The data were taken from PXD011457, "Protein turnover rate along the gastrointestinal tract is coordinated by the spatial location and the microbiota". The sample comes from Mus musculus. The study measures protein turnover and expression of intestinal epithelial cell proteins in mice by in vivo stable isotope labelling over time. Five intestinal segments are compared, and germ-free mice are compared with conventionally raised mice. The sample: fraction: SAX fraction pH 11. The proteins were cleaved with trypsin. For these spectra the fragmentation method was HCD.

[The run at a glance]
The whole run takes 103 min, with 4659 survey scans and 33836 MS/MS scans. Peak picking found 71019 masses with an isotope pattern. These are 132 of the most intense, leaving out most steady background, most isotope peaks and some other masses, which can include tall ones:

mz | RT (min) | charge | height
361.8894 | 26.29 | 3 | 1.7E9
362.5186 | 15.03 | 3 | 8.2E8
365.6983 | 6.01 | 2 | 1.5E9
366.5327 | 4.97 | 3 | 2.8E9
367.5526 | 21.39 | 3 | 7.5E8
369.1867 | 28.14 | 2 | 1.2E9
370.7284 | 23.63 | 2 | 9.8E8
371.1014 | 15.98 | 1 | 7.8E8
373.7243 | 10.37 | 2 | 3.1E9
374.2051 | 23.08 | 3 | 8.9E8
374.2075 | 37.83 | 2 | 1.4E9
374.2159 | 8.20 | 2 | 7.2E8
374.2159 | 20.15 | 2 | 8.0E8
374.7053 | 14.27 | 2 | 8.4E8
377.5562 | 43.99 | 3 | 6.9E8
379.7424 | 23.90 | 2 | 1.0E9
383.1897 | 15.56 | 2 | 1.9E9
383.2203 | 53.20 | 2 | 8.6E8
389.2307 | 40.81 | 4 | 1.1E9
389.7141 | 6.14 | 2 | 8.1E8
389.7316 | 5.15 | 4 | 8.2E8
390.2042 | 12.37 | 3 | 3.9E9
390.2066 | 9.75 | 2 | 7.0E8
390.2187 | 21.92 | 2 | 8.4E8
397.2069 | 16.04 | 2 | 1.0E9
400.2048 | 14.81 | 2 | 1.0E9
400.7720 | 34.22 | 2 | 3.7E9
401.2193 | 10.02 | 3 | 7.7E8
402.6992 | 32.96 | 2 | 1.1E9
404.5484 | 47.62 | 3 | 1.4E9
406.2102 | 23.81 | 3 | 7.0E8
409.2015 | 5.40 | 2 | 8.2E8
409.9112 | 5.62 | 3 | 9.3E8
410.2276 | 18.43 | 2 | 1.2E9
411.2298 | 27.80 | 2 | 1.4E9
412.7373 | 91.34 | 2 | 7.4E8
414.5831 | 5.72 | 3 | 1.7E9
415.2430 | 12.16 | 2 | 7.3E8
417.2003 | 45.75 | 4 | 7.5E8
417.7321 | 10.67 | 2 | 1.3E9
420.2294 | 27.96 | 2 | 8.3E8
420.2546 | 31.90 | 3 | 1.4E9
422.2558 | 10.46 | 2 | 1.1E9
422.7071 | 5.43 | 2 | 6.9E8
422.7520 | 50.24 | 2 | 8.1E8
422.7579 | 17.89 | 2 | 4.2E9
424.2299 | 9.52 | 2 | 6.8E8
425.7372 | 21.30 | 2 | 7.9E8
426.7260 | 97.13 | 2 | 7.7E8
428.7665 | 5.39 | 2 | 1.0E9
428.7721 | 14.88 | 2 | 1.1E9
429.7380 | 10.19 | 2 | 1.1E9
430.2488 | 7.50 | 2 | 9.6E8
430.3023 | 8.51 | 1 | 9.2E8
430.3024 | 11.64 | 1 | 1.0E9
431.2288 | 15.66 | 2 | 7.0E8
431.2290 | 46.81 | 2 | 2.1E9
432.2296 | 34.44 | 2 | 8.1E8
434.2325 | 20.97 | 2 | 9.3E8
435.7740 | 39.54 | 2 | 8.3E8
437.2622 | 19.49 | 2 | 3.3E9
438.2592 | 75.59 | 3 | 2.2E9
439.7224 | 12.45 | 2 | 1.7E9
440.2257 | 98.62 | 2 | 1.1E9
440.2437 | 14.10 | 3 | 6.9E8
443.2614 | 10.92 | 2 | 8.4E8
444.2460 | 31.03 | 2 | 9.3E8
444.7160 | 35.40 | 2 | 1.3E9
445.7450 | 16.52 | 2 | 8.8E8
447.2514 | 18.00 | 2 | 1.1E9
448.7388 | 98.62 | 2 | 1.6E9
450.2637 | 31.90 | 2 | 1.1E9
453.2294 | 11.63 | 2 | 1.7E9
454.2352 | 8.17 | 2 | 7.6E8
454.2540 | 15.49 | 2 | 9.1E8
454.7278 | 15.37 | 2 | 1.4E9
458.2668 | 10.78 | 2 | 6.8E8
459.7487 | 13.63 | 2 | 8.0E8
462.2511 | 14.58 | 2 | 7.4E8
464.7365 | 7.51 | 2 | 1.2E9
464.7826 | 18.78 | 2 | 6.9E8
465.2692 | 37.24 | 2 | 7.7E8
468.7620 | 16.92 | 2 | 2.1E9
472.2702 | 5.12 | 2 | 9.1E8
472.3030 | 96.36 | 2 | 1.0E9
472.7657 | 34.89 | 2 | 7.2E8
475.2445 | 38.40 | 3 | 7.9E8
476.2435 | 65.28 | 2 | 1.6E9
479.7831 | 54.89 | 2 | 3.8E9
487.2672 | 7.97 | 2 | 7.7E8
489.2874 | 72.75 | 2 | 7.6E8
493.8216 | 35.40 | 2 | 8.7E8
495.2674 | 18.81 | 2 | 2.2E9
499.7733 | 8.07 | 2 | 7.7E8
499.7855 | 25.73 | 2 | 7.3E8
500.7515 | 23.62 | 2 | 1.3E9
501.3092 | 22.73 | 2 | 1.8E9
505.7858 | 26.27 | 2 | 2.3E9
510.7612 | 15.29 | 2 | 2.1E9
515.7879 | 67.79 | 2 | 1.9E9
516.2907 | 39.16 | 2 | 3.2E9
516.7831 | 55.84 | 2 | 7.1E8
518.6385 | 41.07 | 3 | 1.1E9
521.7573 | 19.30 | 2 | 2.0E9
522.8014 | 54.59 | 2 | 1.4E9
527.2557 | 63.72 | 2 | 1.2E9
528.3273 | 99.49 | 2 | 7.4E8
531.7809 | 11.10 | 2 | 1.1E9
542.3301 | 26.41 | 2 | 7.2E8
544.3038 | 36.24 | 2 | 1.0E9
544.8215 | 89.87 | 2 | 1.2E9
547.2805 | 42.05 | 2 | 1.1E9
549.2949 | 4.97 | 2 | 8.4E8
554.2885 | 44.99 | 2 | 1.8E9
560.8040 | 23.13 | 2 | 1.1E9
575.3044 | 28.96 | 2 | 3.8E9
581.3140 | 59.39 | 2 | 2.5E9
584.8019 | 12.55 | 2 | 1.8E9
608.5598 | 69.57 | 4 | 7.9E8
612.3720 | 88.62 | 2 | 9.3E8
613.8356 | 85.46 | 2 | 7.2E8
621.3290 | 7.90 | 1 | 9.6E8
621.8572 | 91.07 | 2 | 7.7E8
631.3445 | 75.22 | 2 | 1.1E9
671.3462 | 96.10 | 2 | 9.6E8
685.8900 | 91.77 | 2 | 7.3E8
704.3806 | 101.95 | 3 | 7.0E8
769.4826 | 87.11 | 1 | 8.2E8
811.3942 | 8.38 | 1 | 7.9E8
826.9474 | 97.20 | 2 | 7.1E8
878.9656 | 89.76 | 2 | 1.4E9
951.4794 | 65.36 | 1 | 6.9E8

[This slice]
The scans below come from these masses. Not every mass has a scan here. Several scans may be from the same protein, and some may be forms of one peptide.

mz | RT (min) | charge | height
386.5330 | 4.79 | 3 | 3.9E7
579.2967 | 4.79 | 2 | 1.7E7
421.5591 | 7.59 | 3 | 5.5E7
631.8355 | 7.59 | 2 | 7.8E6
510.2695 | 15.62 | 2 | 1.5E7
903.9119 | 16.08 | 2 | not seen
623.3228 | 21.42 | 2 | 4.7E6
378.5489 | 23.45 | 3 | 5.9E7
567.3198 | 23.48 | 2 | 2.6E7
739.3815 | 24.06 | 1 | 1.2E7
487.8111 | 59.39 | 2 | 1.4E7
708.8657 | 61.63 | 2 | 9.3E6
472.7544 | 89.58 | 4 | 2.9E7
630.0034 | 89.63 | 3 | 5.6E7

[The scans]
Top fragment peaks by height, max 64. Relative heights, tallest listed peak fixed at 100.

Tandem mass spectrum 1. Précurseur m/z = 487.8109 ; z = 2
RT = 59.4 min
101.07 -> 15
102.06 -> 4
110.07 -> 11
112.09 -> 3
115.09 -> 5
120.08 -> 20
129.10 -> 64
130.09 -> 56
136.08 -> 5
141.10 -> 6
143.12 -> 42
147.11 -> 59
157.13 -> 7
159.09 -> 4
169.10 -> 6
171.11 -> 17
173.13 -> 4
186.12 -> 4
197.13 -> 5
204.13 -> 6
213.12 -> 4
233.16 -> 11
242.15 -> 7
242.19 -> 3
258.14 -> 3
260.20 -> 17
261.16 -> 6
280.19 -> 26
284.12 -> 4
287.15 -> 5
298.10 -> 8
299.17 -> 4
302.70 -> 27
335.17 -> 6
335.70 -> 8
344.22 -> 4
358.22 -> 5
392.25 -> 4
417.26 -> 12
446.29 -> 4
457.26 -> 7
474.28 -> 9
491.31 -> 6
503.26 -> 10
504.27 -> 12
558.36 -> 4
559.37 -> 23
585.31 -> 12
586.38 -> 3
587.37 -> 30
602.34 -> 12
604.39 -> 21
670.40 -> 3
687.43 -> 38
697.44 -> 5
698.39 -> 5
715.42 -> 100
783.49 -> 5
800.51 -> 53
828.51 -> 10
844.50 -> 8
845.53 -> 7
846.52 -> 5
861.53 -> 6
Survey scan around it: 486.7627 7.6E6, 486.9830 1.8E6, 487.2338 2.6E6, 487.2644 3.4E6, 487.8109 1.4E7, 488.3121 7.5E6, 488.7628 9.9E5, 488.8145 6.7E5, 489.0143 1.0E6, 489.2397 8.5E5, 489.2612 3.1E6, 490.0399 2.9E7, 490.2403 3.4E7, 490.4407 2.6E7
Putative peptide: LFRGLQIK
Est. probability: 99%
Source protein: Selenoprotein F (Selenof, Q9ERR7)
Marked peaks: imm(Q) at 101.07, imm(R-NH3) at 112.09, imm(F) at 120.08, y1-H2O+ at 129.10, y1-NH3+ at 130.09, int(GL-CO) at 143.12, y1+ at 147.11, int(GL) at 171.11, a2+ at 233.16, int(LQ) at 242.15, y2-H2O+ at 242.19, y2+ at 260.20, b2+ at 261.16, int(GLQ) at 299.17, b6++ at 358.22, b3+ at 417.26, a4+ at 446.29, b4-NH3+ at 457.26, b4+ at 474.28, y5+ at 558.36, a5+ at 559.37, b5+ at 587.37, a6+ at 687.43, y6-NH3+ at 697.44, b6-NH3+ at 698.39, b6+ at 715.42, a7+ at 800.51, b7+ at 828.51, y7-NH3+ at 844.50, y7+ at 861.53

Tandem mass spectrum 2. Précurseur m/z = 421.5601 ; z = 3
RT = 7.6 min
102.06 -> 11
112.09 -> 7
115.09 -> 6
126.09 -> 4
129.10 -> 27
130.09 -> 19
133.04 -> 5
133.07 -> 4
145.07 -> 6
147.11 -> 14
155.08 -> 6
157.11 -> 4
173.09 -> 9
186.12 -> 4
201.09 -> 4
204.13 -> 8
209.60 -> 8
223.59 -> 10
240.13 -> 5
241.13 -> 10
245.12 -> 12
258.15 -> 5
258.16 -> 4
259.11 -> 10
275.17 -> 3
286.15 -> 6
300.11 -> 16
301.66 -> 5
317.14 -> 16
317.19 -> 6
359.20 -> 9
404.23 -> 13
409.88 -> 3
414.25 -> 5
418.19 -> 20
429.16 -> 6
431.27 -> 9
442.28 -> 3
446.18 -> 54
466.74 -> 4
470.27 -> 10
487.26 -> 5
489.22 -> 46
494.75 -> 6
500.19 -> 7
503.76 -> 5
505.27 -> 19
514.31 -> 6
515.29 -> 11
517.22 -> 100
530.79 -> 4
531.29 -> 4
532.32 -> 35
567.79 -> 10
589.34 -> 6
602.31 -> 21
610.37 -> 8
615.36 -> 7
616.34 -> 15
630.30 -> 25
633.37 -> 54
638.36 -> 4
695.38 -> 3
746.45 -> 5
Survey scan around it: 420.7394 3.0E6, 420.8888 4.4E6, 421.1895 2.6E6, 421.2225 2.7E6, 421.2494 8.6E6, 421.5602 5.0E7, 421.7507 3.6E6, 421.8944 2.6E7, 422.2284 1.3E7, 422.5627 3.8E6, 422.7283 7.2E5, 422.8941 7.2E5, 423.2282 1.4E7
Putative peptide: C(cam)REALTTRQK
Est. probability: 99%
Source protein: Golgi apparatus protein 1 (Glg1, Q61543)
Marked peaks: imm(E) at 102.06, imm(R-NH3) at 112.09, y1-H2O+ at 129.10, y1-NH3+ at 130.09, a1+ at 133.04, y1+ at 147.11, int(EA-CO) at 173.09, int(EA) at 201.09, b3++ at 223.59, y2-NH3+ at 258.15, int(TR) at 258.16, b4++ at 259.11, y2+ at 275.17, int(RE) at 286.15, b2-NH3+ at 300.11, b2+ at 317.14, y5++ at 317.19, int(TTR) at 359.20, y3-NH3+ at 414.25, a3+ at 418.19, b3-NH3+ at 429.16, y3+ at 431.27, b3+ at 446.18, int(REAL) at 470.27, int(TTRQ) at 487.26, a4+ at 489.22, b8++ at 494.75, b4-NH3+ at 500.19, y4-H2O+ at 514.31, y4-NH3+ at 515.29, b4+ at 517.22, y4+ at 532.32, a5+ at 602.31, y5-H2O+ at 615.36, y5-NH3+ at 616.34, b5+ at 630.30, y5+ at 633.37, y6+ at 746.45

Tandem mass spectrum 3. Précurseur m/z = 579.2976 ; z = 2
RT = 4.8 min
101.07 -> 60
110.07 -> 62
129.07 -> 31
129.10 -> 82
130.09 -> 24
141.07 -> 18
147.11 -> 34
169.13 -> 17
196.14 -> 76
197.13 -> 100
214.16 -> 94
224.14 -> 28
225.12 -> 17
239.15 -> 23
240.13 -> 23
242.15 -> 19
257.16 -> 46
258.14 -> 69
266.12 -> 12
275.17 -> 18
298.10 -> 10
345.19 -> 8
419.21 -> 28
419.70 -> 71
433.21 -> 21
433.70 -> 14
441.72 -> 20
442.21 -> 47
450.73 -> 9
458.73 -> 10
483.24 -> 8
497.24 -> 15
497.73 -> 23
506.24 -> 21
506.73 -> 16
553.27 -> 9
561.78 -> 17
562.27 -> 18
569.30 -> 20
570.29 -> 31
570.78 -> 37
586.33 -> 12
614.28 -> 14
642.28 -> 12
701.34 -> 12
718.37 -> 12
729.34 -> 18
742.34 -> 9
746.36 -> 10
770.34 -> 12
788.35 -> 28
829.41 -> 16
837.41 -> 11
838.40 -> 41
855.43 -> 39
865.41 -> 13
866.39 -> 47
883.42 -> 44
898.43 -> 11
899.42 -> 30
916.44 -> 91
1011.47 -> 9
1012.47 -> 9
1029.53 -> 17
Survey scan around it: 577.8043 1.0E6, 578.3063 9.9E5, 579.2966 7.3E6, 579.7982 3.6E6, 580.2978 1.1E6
Putative peptide: QLSTRC(cam)HQK
Est. probability: 99%
Source protein: Golgi apparatus protein 1 (Glg1, Q61543)
Marked peaks: a1+ at 101.07, imm(H) at 110.07, y1-H2O+ at 129.10, y1-NH3+ at 130.09, y1+ at 147.11, a2+ at 214.16, b2-H2O+ at 224.14, b2-NH3+ at 225.12, b2+ at 242.15, y2-H2O+ at 257.16, y2-NH3+ at 258.14, int(HQ) at 266.12, y2+ at 275.17, int(C(cam)H) at 298.10, int(STR) at 345.19, b7-H2O++ at 433.21, b7-NH3++ at 433.70, b7++ at 442.21, y7++ at 458.73, b8-H2O++ at 497.24, b8-NH3++ at 497.73, b8++ at 506.24, b5-NH3+ at 569.30, parent-H2O++ at 570.29, parent-NH3++ at 570.78, b5+ at 586.33, a6+ at 718.37, b6-NH3+ at 729.34, b6+ at 746.36, y6+ at 829.41, a7+ at 855.43, b7-H2O+ at 865.41, b7-NH3+ at 866.39, b7+ at 883.42, y7-H2O+ at 898.43, y7-NH3+ at 899.42, y7+ at 916.44, b8+ at 1011.47, b8+ iso1 at 1012.47, y8+ at 1029.53

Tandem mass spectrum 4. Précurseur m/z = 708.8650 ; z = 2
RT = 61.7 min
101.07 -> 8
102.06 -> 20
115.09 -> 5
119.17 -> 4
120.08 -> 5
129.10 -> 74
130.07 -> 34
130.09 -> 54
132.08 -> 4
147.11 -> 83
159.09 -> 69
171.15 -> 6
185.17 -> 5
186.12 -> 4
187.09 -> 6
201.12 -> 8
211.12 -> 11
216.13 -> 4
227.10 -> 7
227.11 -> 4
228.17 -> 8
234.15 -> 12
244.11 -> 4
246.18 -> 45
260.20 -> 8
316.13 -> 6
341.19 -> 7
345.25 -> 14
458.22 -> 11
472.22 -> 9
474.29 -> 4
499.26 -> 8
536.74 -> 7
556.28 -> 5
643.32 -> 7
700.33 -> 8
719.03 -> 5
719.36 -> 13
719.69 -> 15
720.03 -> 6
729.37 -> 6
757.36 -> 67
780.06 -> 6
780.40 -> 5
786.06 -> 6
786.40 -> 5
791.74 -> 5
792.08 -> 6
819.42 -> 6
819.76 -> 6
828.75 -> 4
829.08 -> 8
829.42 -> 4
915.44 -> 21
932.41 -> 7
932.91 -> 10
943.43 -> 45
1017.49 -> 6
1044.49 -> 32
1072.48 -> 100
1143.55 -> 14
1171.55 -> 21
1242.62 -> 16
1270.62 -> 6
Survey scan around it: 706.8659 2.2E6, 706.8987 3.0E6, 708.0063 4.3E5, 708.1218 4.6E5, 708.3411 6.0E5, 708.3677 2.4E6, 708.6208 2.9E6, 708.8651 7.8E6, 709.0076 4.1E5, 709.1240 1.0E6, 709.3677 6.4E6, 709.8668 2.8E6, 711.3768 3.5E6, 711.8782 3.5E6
Putative peptide: (ac)-AARSAGSGGWEVVK
Est. probability: 99%
Source protein: Transmembrane protein 214 (Tmem214, Q8BM55)
Marked peaks: imm(E) at 102.06, y1-H2O+ at 129.10, y1-NH3+ at 130.09, y1+ at 147.11, imm(W) at 159.09, y2-H2O+ at 228.17, int(GW) at 244.11, y2+ at 246.18, int(WE) at 316.13, b3+ at 341.19, y3+ at 345.25, b10++ at 472.22, y4+ at 474.29, b5+ at 499.26, b11++ at 536.74, b6+ at 556.28, b7+ at 643.32, b8+ at 700.33, a9+ at 729.37, b9+ at 757.36, a10+ at 915.44, b10+ at 943.43, a11+ at 1044.49, b11+ at 1072.48, a12+ at 1143.55, b12+ at 1171.55, a13+ at 1242.62, b13+ at 1270.62

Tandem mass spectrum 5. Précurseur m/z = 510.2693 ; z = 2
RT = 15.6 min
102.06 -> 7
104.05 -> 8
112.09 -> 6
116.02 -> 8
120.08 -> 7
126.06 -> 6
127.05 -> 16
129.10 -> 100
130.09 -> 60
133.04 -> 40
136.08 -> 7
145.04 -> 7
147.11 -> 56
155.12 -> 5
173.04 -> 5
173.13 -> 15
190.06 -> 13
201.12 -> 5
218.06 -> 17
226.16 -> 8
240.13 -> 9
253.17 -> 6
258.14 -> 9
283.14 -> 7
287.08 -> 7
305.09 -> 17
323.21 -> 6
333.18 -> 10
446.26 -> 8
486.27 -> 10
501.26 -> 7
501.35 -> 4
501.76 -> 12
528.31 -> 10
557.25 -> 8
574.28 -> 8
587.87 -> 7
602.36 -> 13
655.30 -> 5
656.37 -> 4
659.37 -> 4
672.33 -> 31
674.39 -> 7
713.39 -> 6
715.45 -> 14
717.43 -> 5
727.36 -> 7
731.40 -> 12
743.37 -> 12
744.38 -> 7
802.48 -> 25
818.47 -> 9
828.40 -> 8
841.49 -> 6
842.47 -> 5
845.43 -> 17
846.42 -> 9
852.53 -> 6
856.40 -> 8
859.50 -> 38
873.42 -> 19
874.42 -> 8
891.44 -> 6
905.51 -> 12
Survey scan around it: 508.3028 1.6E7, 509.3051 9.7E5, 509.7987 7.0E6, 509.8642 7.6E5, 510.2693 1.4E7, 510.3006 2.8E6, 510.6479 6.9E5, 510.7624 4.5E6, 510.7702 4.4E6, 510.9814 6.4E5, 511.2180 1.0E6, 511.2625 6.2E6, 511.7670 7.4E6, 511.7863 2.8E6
Putative peptide: C(cam)GSIRLGEK
Est. probability: 99%
Source protein: Golgi apparatus protein 1 (Glg1, Q61543)
Marked peaks: imm(E) at 102.06, imm(R-NH3) at 112.09, y1-H2O+ at 129.10, y1-NH3+ at 130.09, a1+ at 133.04, y1+ at 147.11, a2+ at 190.06, b2+ at 218.06, y2-H2O+ at 258.14, b3-H2O+ at 287.08, b3+ at 305.09, y3+ at 333.18, y4+ at 446.26, parent-H2O++ at 501.26, parent-NH3++ at 501.76, b5-NH3+ at 557.25, b5+ at 574.28, y5+ at 602.36, y6+ at 715.45, b7-NH3+ at 727.36, b7+ at 744.38, y7+ at 802.48, y8-H2O+ at 841.49, y8-NH3+ at 842.47, a8+ at 845.43, b8-NH3+ at 856.40, y8+ at 859.50, b8+ at 873.42
Likely also present: LSTTDRVVK/2 at m/z 509.80, with b2+ at 201.12, y4+ at 501.35, y6+ at 717.43, y7+ at 818.47, y8+ at 905.51

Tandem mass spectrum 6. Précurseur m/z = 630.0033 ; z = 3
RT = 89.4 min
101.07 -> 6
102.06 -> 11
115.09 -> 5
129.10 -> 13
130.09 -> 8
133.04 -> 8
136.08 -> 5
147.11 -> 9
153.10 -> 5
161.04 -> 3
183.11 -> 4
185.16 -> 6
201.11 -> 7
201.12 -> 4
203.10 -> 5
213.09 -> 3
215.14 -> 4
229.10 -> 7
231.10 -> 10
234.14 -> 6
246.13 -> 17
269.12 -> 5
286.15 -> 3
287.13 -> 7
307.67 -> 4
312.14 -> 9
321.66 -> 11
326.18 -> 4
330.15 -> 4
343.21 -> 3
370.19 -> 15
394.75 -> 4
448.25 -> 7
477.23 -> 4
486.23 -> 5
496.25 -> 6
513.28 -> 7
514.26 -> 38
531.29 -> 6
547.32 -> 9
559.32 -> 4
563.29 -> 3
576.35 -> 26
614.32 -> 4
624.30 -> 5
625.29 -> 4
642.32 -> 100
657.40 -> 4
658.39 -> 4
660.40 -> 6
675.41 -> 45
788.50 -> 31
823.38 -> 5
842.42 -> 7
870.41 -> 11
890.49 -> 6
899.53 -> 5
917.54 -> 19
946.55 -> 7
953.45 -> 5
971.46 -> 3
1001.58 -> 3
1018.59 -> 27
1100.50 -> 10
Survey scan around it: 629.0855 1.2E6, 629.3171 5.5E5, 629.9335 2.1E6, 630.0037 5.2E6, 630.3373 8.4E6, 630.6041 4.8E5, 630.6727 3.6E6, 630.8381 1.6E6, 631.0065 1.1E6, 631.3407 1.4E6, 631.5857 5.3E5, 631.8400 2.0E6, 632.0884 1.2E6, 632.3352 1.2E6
Putative peptide: ERLDQPMTEIVSRVSK
Est. probability: 99%
Source protein: Ubiquitin-like modifier-activating enzyme 1 (Uba1, Q02053)
Marked peaks: imm(Q) at 101.07, a1+ at 102.06, y1-H2O+ at 129.10, y1-NH3+ at 130.09, y1+ at 147.11, int(PM-CO) at 201.11, int(TE-CO) at 203.10, int(TE-H2O) at 213.09, int(PM) at 229.10, int(TE) at 231.10, y2+ at 234.14, b2-NH3+ at 269.12, b2+ at 286.15, int(PMT-H2O) at 312.14, b5++ at 321.66, int(PMT) at 330.15, int(VSR) at 343.21, b6++ at 370.19, y7++ at 394.75, b8-H2O++ at 477.23, b8++ at 486.23, b4-H2O+ at 496.25, int(RLDQ) at 513.28, b4+ at 514.26, y5-NH3+ at 559.32, y5+ at 576.35, a5+ at 614.32, b5-NH3+ at 625.29, b5+ at 642.32, y6-H2O+ at 657.40, y6-NH3+ at 658.39, y6+ at 675.41, y7+ at 788.50, a7+ at 842.42, b7+ at 870.41, y8-H2O+ at 899.53, y8+ at 917.54, b8-H2O+ at 953.45, b8+ at 971.46, y9+ at 1018.59, b9+ at 1100.50

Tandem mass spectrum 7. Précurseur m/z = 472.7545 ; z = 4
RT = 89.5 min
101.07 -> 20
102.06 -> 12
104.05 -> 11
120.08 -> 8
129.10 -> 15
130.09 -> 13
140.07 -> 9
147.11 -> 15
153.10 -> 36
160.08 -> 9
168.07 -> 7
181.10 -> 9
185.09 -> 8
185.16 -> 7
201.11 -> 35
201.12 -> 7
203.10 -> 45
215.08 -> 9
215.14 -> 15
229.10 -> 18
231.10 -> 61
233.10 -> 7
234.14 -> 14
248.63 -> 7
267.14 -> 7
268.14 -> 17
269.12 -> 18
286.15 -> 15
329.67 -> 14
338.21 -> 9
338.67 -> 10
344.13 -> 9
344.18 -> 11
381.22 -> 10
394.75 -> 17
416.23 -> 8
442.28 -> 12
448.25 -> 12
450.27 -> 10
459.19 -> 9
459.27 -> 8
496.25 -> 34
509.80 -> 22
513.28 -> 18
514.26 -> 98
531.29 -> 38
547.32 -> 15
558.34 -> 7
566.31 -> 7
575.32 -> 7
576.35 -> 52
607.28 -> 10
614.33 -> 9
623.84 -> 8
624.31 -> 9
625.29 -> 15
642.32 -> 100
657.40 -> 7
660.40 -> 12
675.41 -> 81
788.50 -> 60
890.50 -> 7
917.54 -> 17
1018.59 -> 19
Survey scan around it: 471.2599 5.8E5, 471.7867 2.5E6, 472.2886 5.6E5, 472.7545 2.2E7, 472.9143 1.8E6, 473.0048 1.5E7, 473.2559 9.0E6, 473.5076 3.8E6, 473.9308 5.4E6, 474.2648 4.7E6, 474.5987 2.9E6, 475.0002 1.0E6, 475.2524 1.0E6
Same neutral mass as scan 6, at another charge and at about the same time. The peaks in common include scan 6's y1+, y2+, y5+, y6+, y7+, y7++, y8+ and y9+.
Putative peptide: ERLDQPMTEIVSRVSK
Est. probability: 99%
Source protein: Ubiquitin-like modifier-activating enzyme 1 (Uba1, Q02053)
Marked peaks: imm(Q) at 101.07, a1+ at 102.06, imm(M) at 104.05, y1-H2O+ at 129.10, y1-NH3+ at 130.09, y1+ at 147.11, int(PM-CO) at 201.11, int(TE-CO) at 203.10, int(MT-H2O) at 215.08, int(PM) at 229.10, int(TE) at 231.10, int(MT) at 233.10, y2+ at 234.14, b4-H2O++ at 248.63, b2-H2O+ at 268.14, b2-NH3+ at 269.12, b2+ at 286.15, y6++ at 338.21, int(TEI) at 344.18, b3-H2O+ at 381.22, y7++ at 394.75, y11+++ at 416.23, int(VSRV) at 442.28, y8-H2O++ at 450.27, int(PMTE) at 459.19, y8++ at 459.27, b4-H2O+ at 496.25, y9++ at 509.80, int(RLDQ) at 513.28, b4+ at 514.26, y5-H2O+ at 558.34, y10-H2O++ at 566.31, y10++ at 575.32, y5+ at 576.35, a5+ at 614.33, y11++ at 623.84, b5-H2O+ at 624.31, b5-NH3+ at 625.29, b5+ at 642.32, y6-H2O+ at 657.40, y6+ at 675.41, y7+ at 788.50, y8+ at 917.54, y9+ at 1018.59

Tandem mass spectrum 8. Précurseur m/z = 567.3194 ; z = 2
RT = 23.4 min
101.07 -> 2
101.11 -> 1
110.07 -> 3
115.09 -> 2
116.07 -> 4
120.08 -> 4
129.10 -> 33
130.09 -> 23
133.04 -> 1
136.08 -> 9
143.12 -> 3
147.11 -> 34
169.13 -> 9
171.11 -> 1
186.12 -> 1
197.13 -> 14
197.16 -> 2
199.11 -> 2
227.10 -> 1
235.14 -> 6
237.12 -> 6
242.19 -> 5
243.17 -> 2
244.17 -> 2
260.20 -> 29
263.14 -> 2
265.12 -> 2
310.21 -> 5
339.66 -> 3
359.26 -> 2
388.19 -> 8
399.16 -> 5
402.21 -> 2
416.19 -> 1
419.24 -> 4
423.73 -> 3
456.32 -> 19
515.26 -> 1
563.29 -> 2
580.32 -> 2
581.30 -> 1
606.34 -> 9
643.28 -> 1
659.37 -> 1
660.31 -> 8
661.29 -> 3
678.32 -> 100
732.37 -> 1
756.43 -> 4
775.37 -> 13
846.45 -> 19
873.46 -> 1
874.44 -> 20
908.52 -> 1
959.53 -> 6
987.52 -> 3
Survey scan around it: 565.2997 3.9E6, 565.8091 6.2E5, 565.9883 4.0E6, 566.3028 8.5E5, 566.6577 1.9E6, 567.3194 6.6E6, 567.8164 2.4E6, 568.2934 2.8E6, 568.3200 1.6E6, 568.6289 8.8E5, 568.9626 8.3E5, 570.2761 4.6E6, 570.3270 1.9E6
Putative peptide: YVRGSDPVLK
Est. probability: 99%
Source protein: Selenoprotein F (Selenof, Q9ERR7)
Marked peaks: imm(K) at 101.11, y1-H2O+ at 129.10, y1-NH3+ at 130.09, imm(Y) at 136.08, y1+ at 147.11, int(PV-CO) at 169.13, int(PV) at 197.13, a2+ at 235.14, y2-H2O+ at 242.19, y2-NH3+ at 243.17, y2+ at 260.20, b2+ at 263.14, int(PVL) at 310.21, b6++ at 339.66, y3+ at 359.26, b7++ at 388.19, b3-NH3+ at 402.21, int(RGSD) at 416.19, b3+ at 419.24, y4+ at 456.32, b5+ at 563.29, b6-H2O+ at 660.31, b6-NH3+ at 661.29, b6+ at 678.32, b7+ at 775.37, a8+ at 846.45, b8+ at 874.44, a9+ at 959.53, b9+ at 987.52

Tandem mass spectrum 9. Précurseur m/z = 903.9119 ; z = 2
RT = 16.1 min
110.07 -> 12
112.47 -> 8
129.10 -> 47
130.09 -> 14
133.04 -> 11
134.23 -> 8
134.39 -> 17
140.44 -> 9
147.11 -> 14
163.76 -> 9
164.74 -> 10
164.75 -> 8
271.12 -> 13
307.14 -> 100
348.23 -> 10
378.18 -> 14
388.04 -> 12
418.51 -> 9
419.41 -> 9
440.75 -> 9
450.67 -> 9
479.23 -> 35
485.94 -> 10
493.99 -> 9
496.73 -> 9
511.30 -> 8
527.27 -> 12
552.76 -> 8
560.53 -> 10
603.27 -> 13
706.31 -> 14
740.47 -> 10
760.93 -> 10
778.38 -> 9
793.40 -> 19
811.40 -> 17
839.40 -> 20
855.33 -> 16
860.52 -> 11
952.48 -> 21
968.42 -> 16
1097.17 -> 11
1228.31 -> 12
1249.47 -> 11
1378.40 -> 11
Putative peptide: KGSGGSEHVLTC(cam)DTAC(cam)K
Est. probability: 99%
Source protein: Transmembrane protein 214 (Tmem214, Q8BM55)
Marked peaks: imm(H) at 110.07, y1-H2O+ at 129.10, y1-NH3+ at 130.09, imm(C(cam)) at 133.04, y1+ at 147.11, y2+ at 307.14, y3+ at 378.18, y4+ at 479.23, b11++ at 527.27, b7+ at 603.27, b14-H2O++ at 706.31, a9+ at 811.40, b9+ at 839.40, y7+ at 855.33, b10+ at 952.48, y8+ at 968.42

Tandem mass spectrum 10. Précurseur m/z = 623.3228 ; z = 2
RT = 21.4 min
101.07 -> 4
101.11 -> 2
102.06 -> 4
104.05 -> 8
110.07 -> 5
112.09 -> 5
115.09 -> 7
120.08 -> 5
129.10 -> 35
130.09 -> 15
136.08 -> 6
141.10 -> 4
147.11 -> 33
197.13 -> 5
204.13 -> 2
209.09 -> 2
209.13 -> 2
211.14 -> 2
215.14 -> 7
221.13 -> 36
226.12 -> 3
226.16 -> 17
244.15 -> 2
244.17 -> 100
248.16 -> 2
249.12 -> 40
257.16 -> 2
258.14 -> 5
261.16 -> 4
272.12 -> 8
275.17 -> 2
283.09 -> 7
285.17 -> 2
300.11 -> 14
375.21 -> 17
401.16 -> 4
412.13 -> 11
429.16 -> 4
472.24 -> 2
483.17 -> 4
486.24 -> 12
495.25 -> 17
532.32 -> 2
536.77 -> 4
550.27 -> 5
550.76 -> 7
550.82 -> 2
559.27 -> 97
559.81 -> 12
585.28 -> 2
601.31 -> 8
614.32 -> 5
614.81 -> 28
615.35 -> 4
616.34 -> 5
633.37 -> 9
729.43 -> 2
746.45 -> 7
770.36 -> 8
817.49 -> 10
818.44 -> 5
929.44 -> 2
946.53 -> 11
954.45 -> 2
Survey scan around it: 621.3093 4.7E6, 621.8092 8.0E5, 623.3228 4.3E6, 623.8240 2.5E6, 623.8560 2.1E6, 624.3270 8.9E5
Against scan 2, this peptide measures about 17.03 Da lighter. Shared peaks include that scan's y1+, y2+, y4+, y5+ and y6+. Shifted by that mass, divided by the ion's charge: scan 2's b2+ to 300.11, b3+ to 429.16, b8++ to 486.24.
Putative peptide: C(pyrocam)REALTTRQK
Est. probability: 75%
Source protein: Golgi apparatus protein 1 (Glg1, Q61543), if the peptide is right
Marked peaks: imm(Q) at 101.07, imm(K) at 101.11, imm(E) at 102.06, imm(R-NH3) at 112.09, y1-H2O+ at 129.10, y1-NH3+ at 130.09, y1+ at 147.11, y2-H2O+ at 257.16, y2-NH3+ at 258.14, a2+ at 272.12, y2+ at 275.17, b2-NH3+ at 283.09, b2+ at 300.11, a3+ at 401.16, b3-NH3+ at 412.13, b3+ at 429.16, b4-NH3+ at 483.17, b8++ at 486.24, y4+ at 532.32, b9++ at 550.27, parent-H2O++ at 614.32, parent-NH3++ at 614.81, y5-NH3+ at 616.34, y5+ at 633.37, y6-NH3+ at 729.43, y6+ at 746.45, y7+ at 817.49, y8+ at 946.53, b8-NH3+ at 954.45

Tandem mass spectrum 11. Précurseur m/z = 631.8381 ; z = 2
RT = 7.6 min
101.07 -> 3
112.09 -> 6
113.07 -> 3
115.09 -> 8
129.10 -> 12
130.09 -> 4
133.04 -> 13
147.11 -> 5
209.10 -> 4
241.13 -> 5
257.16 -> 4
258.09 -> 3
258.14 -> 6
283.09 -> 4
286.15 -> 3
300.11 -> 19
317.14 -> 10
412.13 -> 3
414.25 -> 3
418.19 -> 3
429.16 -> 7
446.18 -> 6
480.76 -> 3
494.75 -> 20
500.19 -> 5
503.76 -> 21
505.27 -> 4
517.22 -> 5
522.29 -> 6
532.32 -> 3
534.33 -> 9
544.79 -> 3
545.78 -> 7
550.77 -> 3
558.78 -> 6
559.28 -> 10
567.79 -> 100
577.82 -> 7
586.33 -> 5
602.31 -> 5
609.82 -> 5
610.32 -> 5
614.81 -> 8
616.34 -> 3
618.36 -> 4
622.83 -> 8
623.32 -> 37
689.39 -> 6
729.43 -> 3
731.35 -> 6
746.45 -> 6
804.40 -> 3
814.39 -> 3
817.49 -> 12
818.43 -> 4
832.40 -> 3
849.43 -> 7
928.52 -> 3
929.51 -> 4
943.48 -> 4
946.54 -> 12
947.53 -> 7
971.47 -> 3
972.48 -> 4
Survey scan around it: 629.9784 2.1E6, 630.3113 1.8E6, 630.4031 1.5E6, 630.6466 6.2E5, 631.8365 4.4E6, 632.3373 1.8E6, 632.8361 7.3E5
Same neutral mass as scan 2, at another charge and at about the same time. Recurring here: scan 2's b2+, b3+, b4+, b8++, y1+, y4+ and y6+.
Putative peptide: C(cam)REALTTRQK
Est. probability: 99%
Source protein: Golgi apparatus protein 1 (Glg1, Q61543)
Marked peaks: imm(Q) at 101.07, imm(R-NH3) at 112.09, y1-H2O+ at 129.10, y1-NH3+ at 130.09, a1+ at 133.04, y1+ at 147.11, y2-H2O+ at 257.16, y2-NH3+ at 258.14, int(RE) at 286.15, b2-NH3+ at 300.11, b2+ at 317.14, y3-NH3+ at 414.25, a3+ at 418.19, b3-NH3+ at 429.16, b3+ at 446.18, b8++ at 494.75, b4-NH3+ at 500.19, b4+ at 517.22, y4+ at 532.32, b9++ at 558.78, y5-NH3+ at 616.34, parent-H2O++ at 622.83, parent-NH3++ at 623.32, y6-NH3+ at 729.43, b6+ at 731.35, y6+ at 746.45, a7+ at 804.40, b7-H2O+ at 814.39, y7+ at 817.49, b7+ at 832.40, y8-H2O+ at 928.52, y8-NH3+ at 929.51, y8+ at 946.54, b8-NH3+ at 971.47, b8-NH3+ iso1 at 972.48

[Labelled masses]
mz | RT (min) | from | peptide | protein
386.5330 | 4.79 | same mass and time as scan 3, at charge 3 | QLSTRC(cam)HQK | Glg1
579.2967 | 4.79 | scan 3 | QLSTRC(cam)HQK | Glg1
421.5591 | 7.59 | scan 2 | C(cam)REALTTRQK | Glg1
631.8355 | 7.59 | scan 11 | C(cam)REALTTRQK | Glg1
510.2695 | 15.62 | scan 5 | C(cam)GSIRLGEK | Glg1
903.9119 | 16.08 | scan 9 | KGSGGSEHVLTC(cam)DTAC(cam)K | Tmem214
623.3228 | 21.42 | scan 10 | C(pyrocam)REALTTRQK (uncertain) | Glg1, if the peptide is right
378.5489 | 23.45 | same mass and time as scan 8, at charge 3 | YVRGSDPVLK | Selenof
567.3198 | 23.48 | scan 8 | YVRGSDPVLK | Selenof
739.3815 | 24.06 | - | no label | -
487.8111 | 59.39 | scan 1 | LFRGLQIK | Selenof
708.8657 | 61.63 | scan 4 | (ac)-AARSAGSGGWEVVK | Tmem214
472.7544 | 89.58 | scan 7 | ERLDQPMTEIVSRVSK | Uba1
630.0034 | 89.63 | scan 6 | ERLDQPMTEIVSRVSK | Uba1

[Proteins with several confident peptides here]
- Scans 1 and 8: 2 peptides of Selenoprotein F (Selenof, Q9ERR7). These scans cover residues 112-129 of its 162 residues.
- Scans 2, 3, 5 and 11: 3 peptides of Golgi apparatus protein 1 (Glg1, Q61543). These scans cover residues 246-254, 347-356 and 850-858 of its 1175 residues. Scan 10 may belong here too.
- Scans 4 and 9: 2 peptides of Transmembrane protein 214 (Tmem214, Q8BM55). These scans cover residues 2-15 and 453-469 of its 687 residues.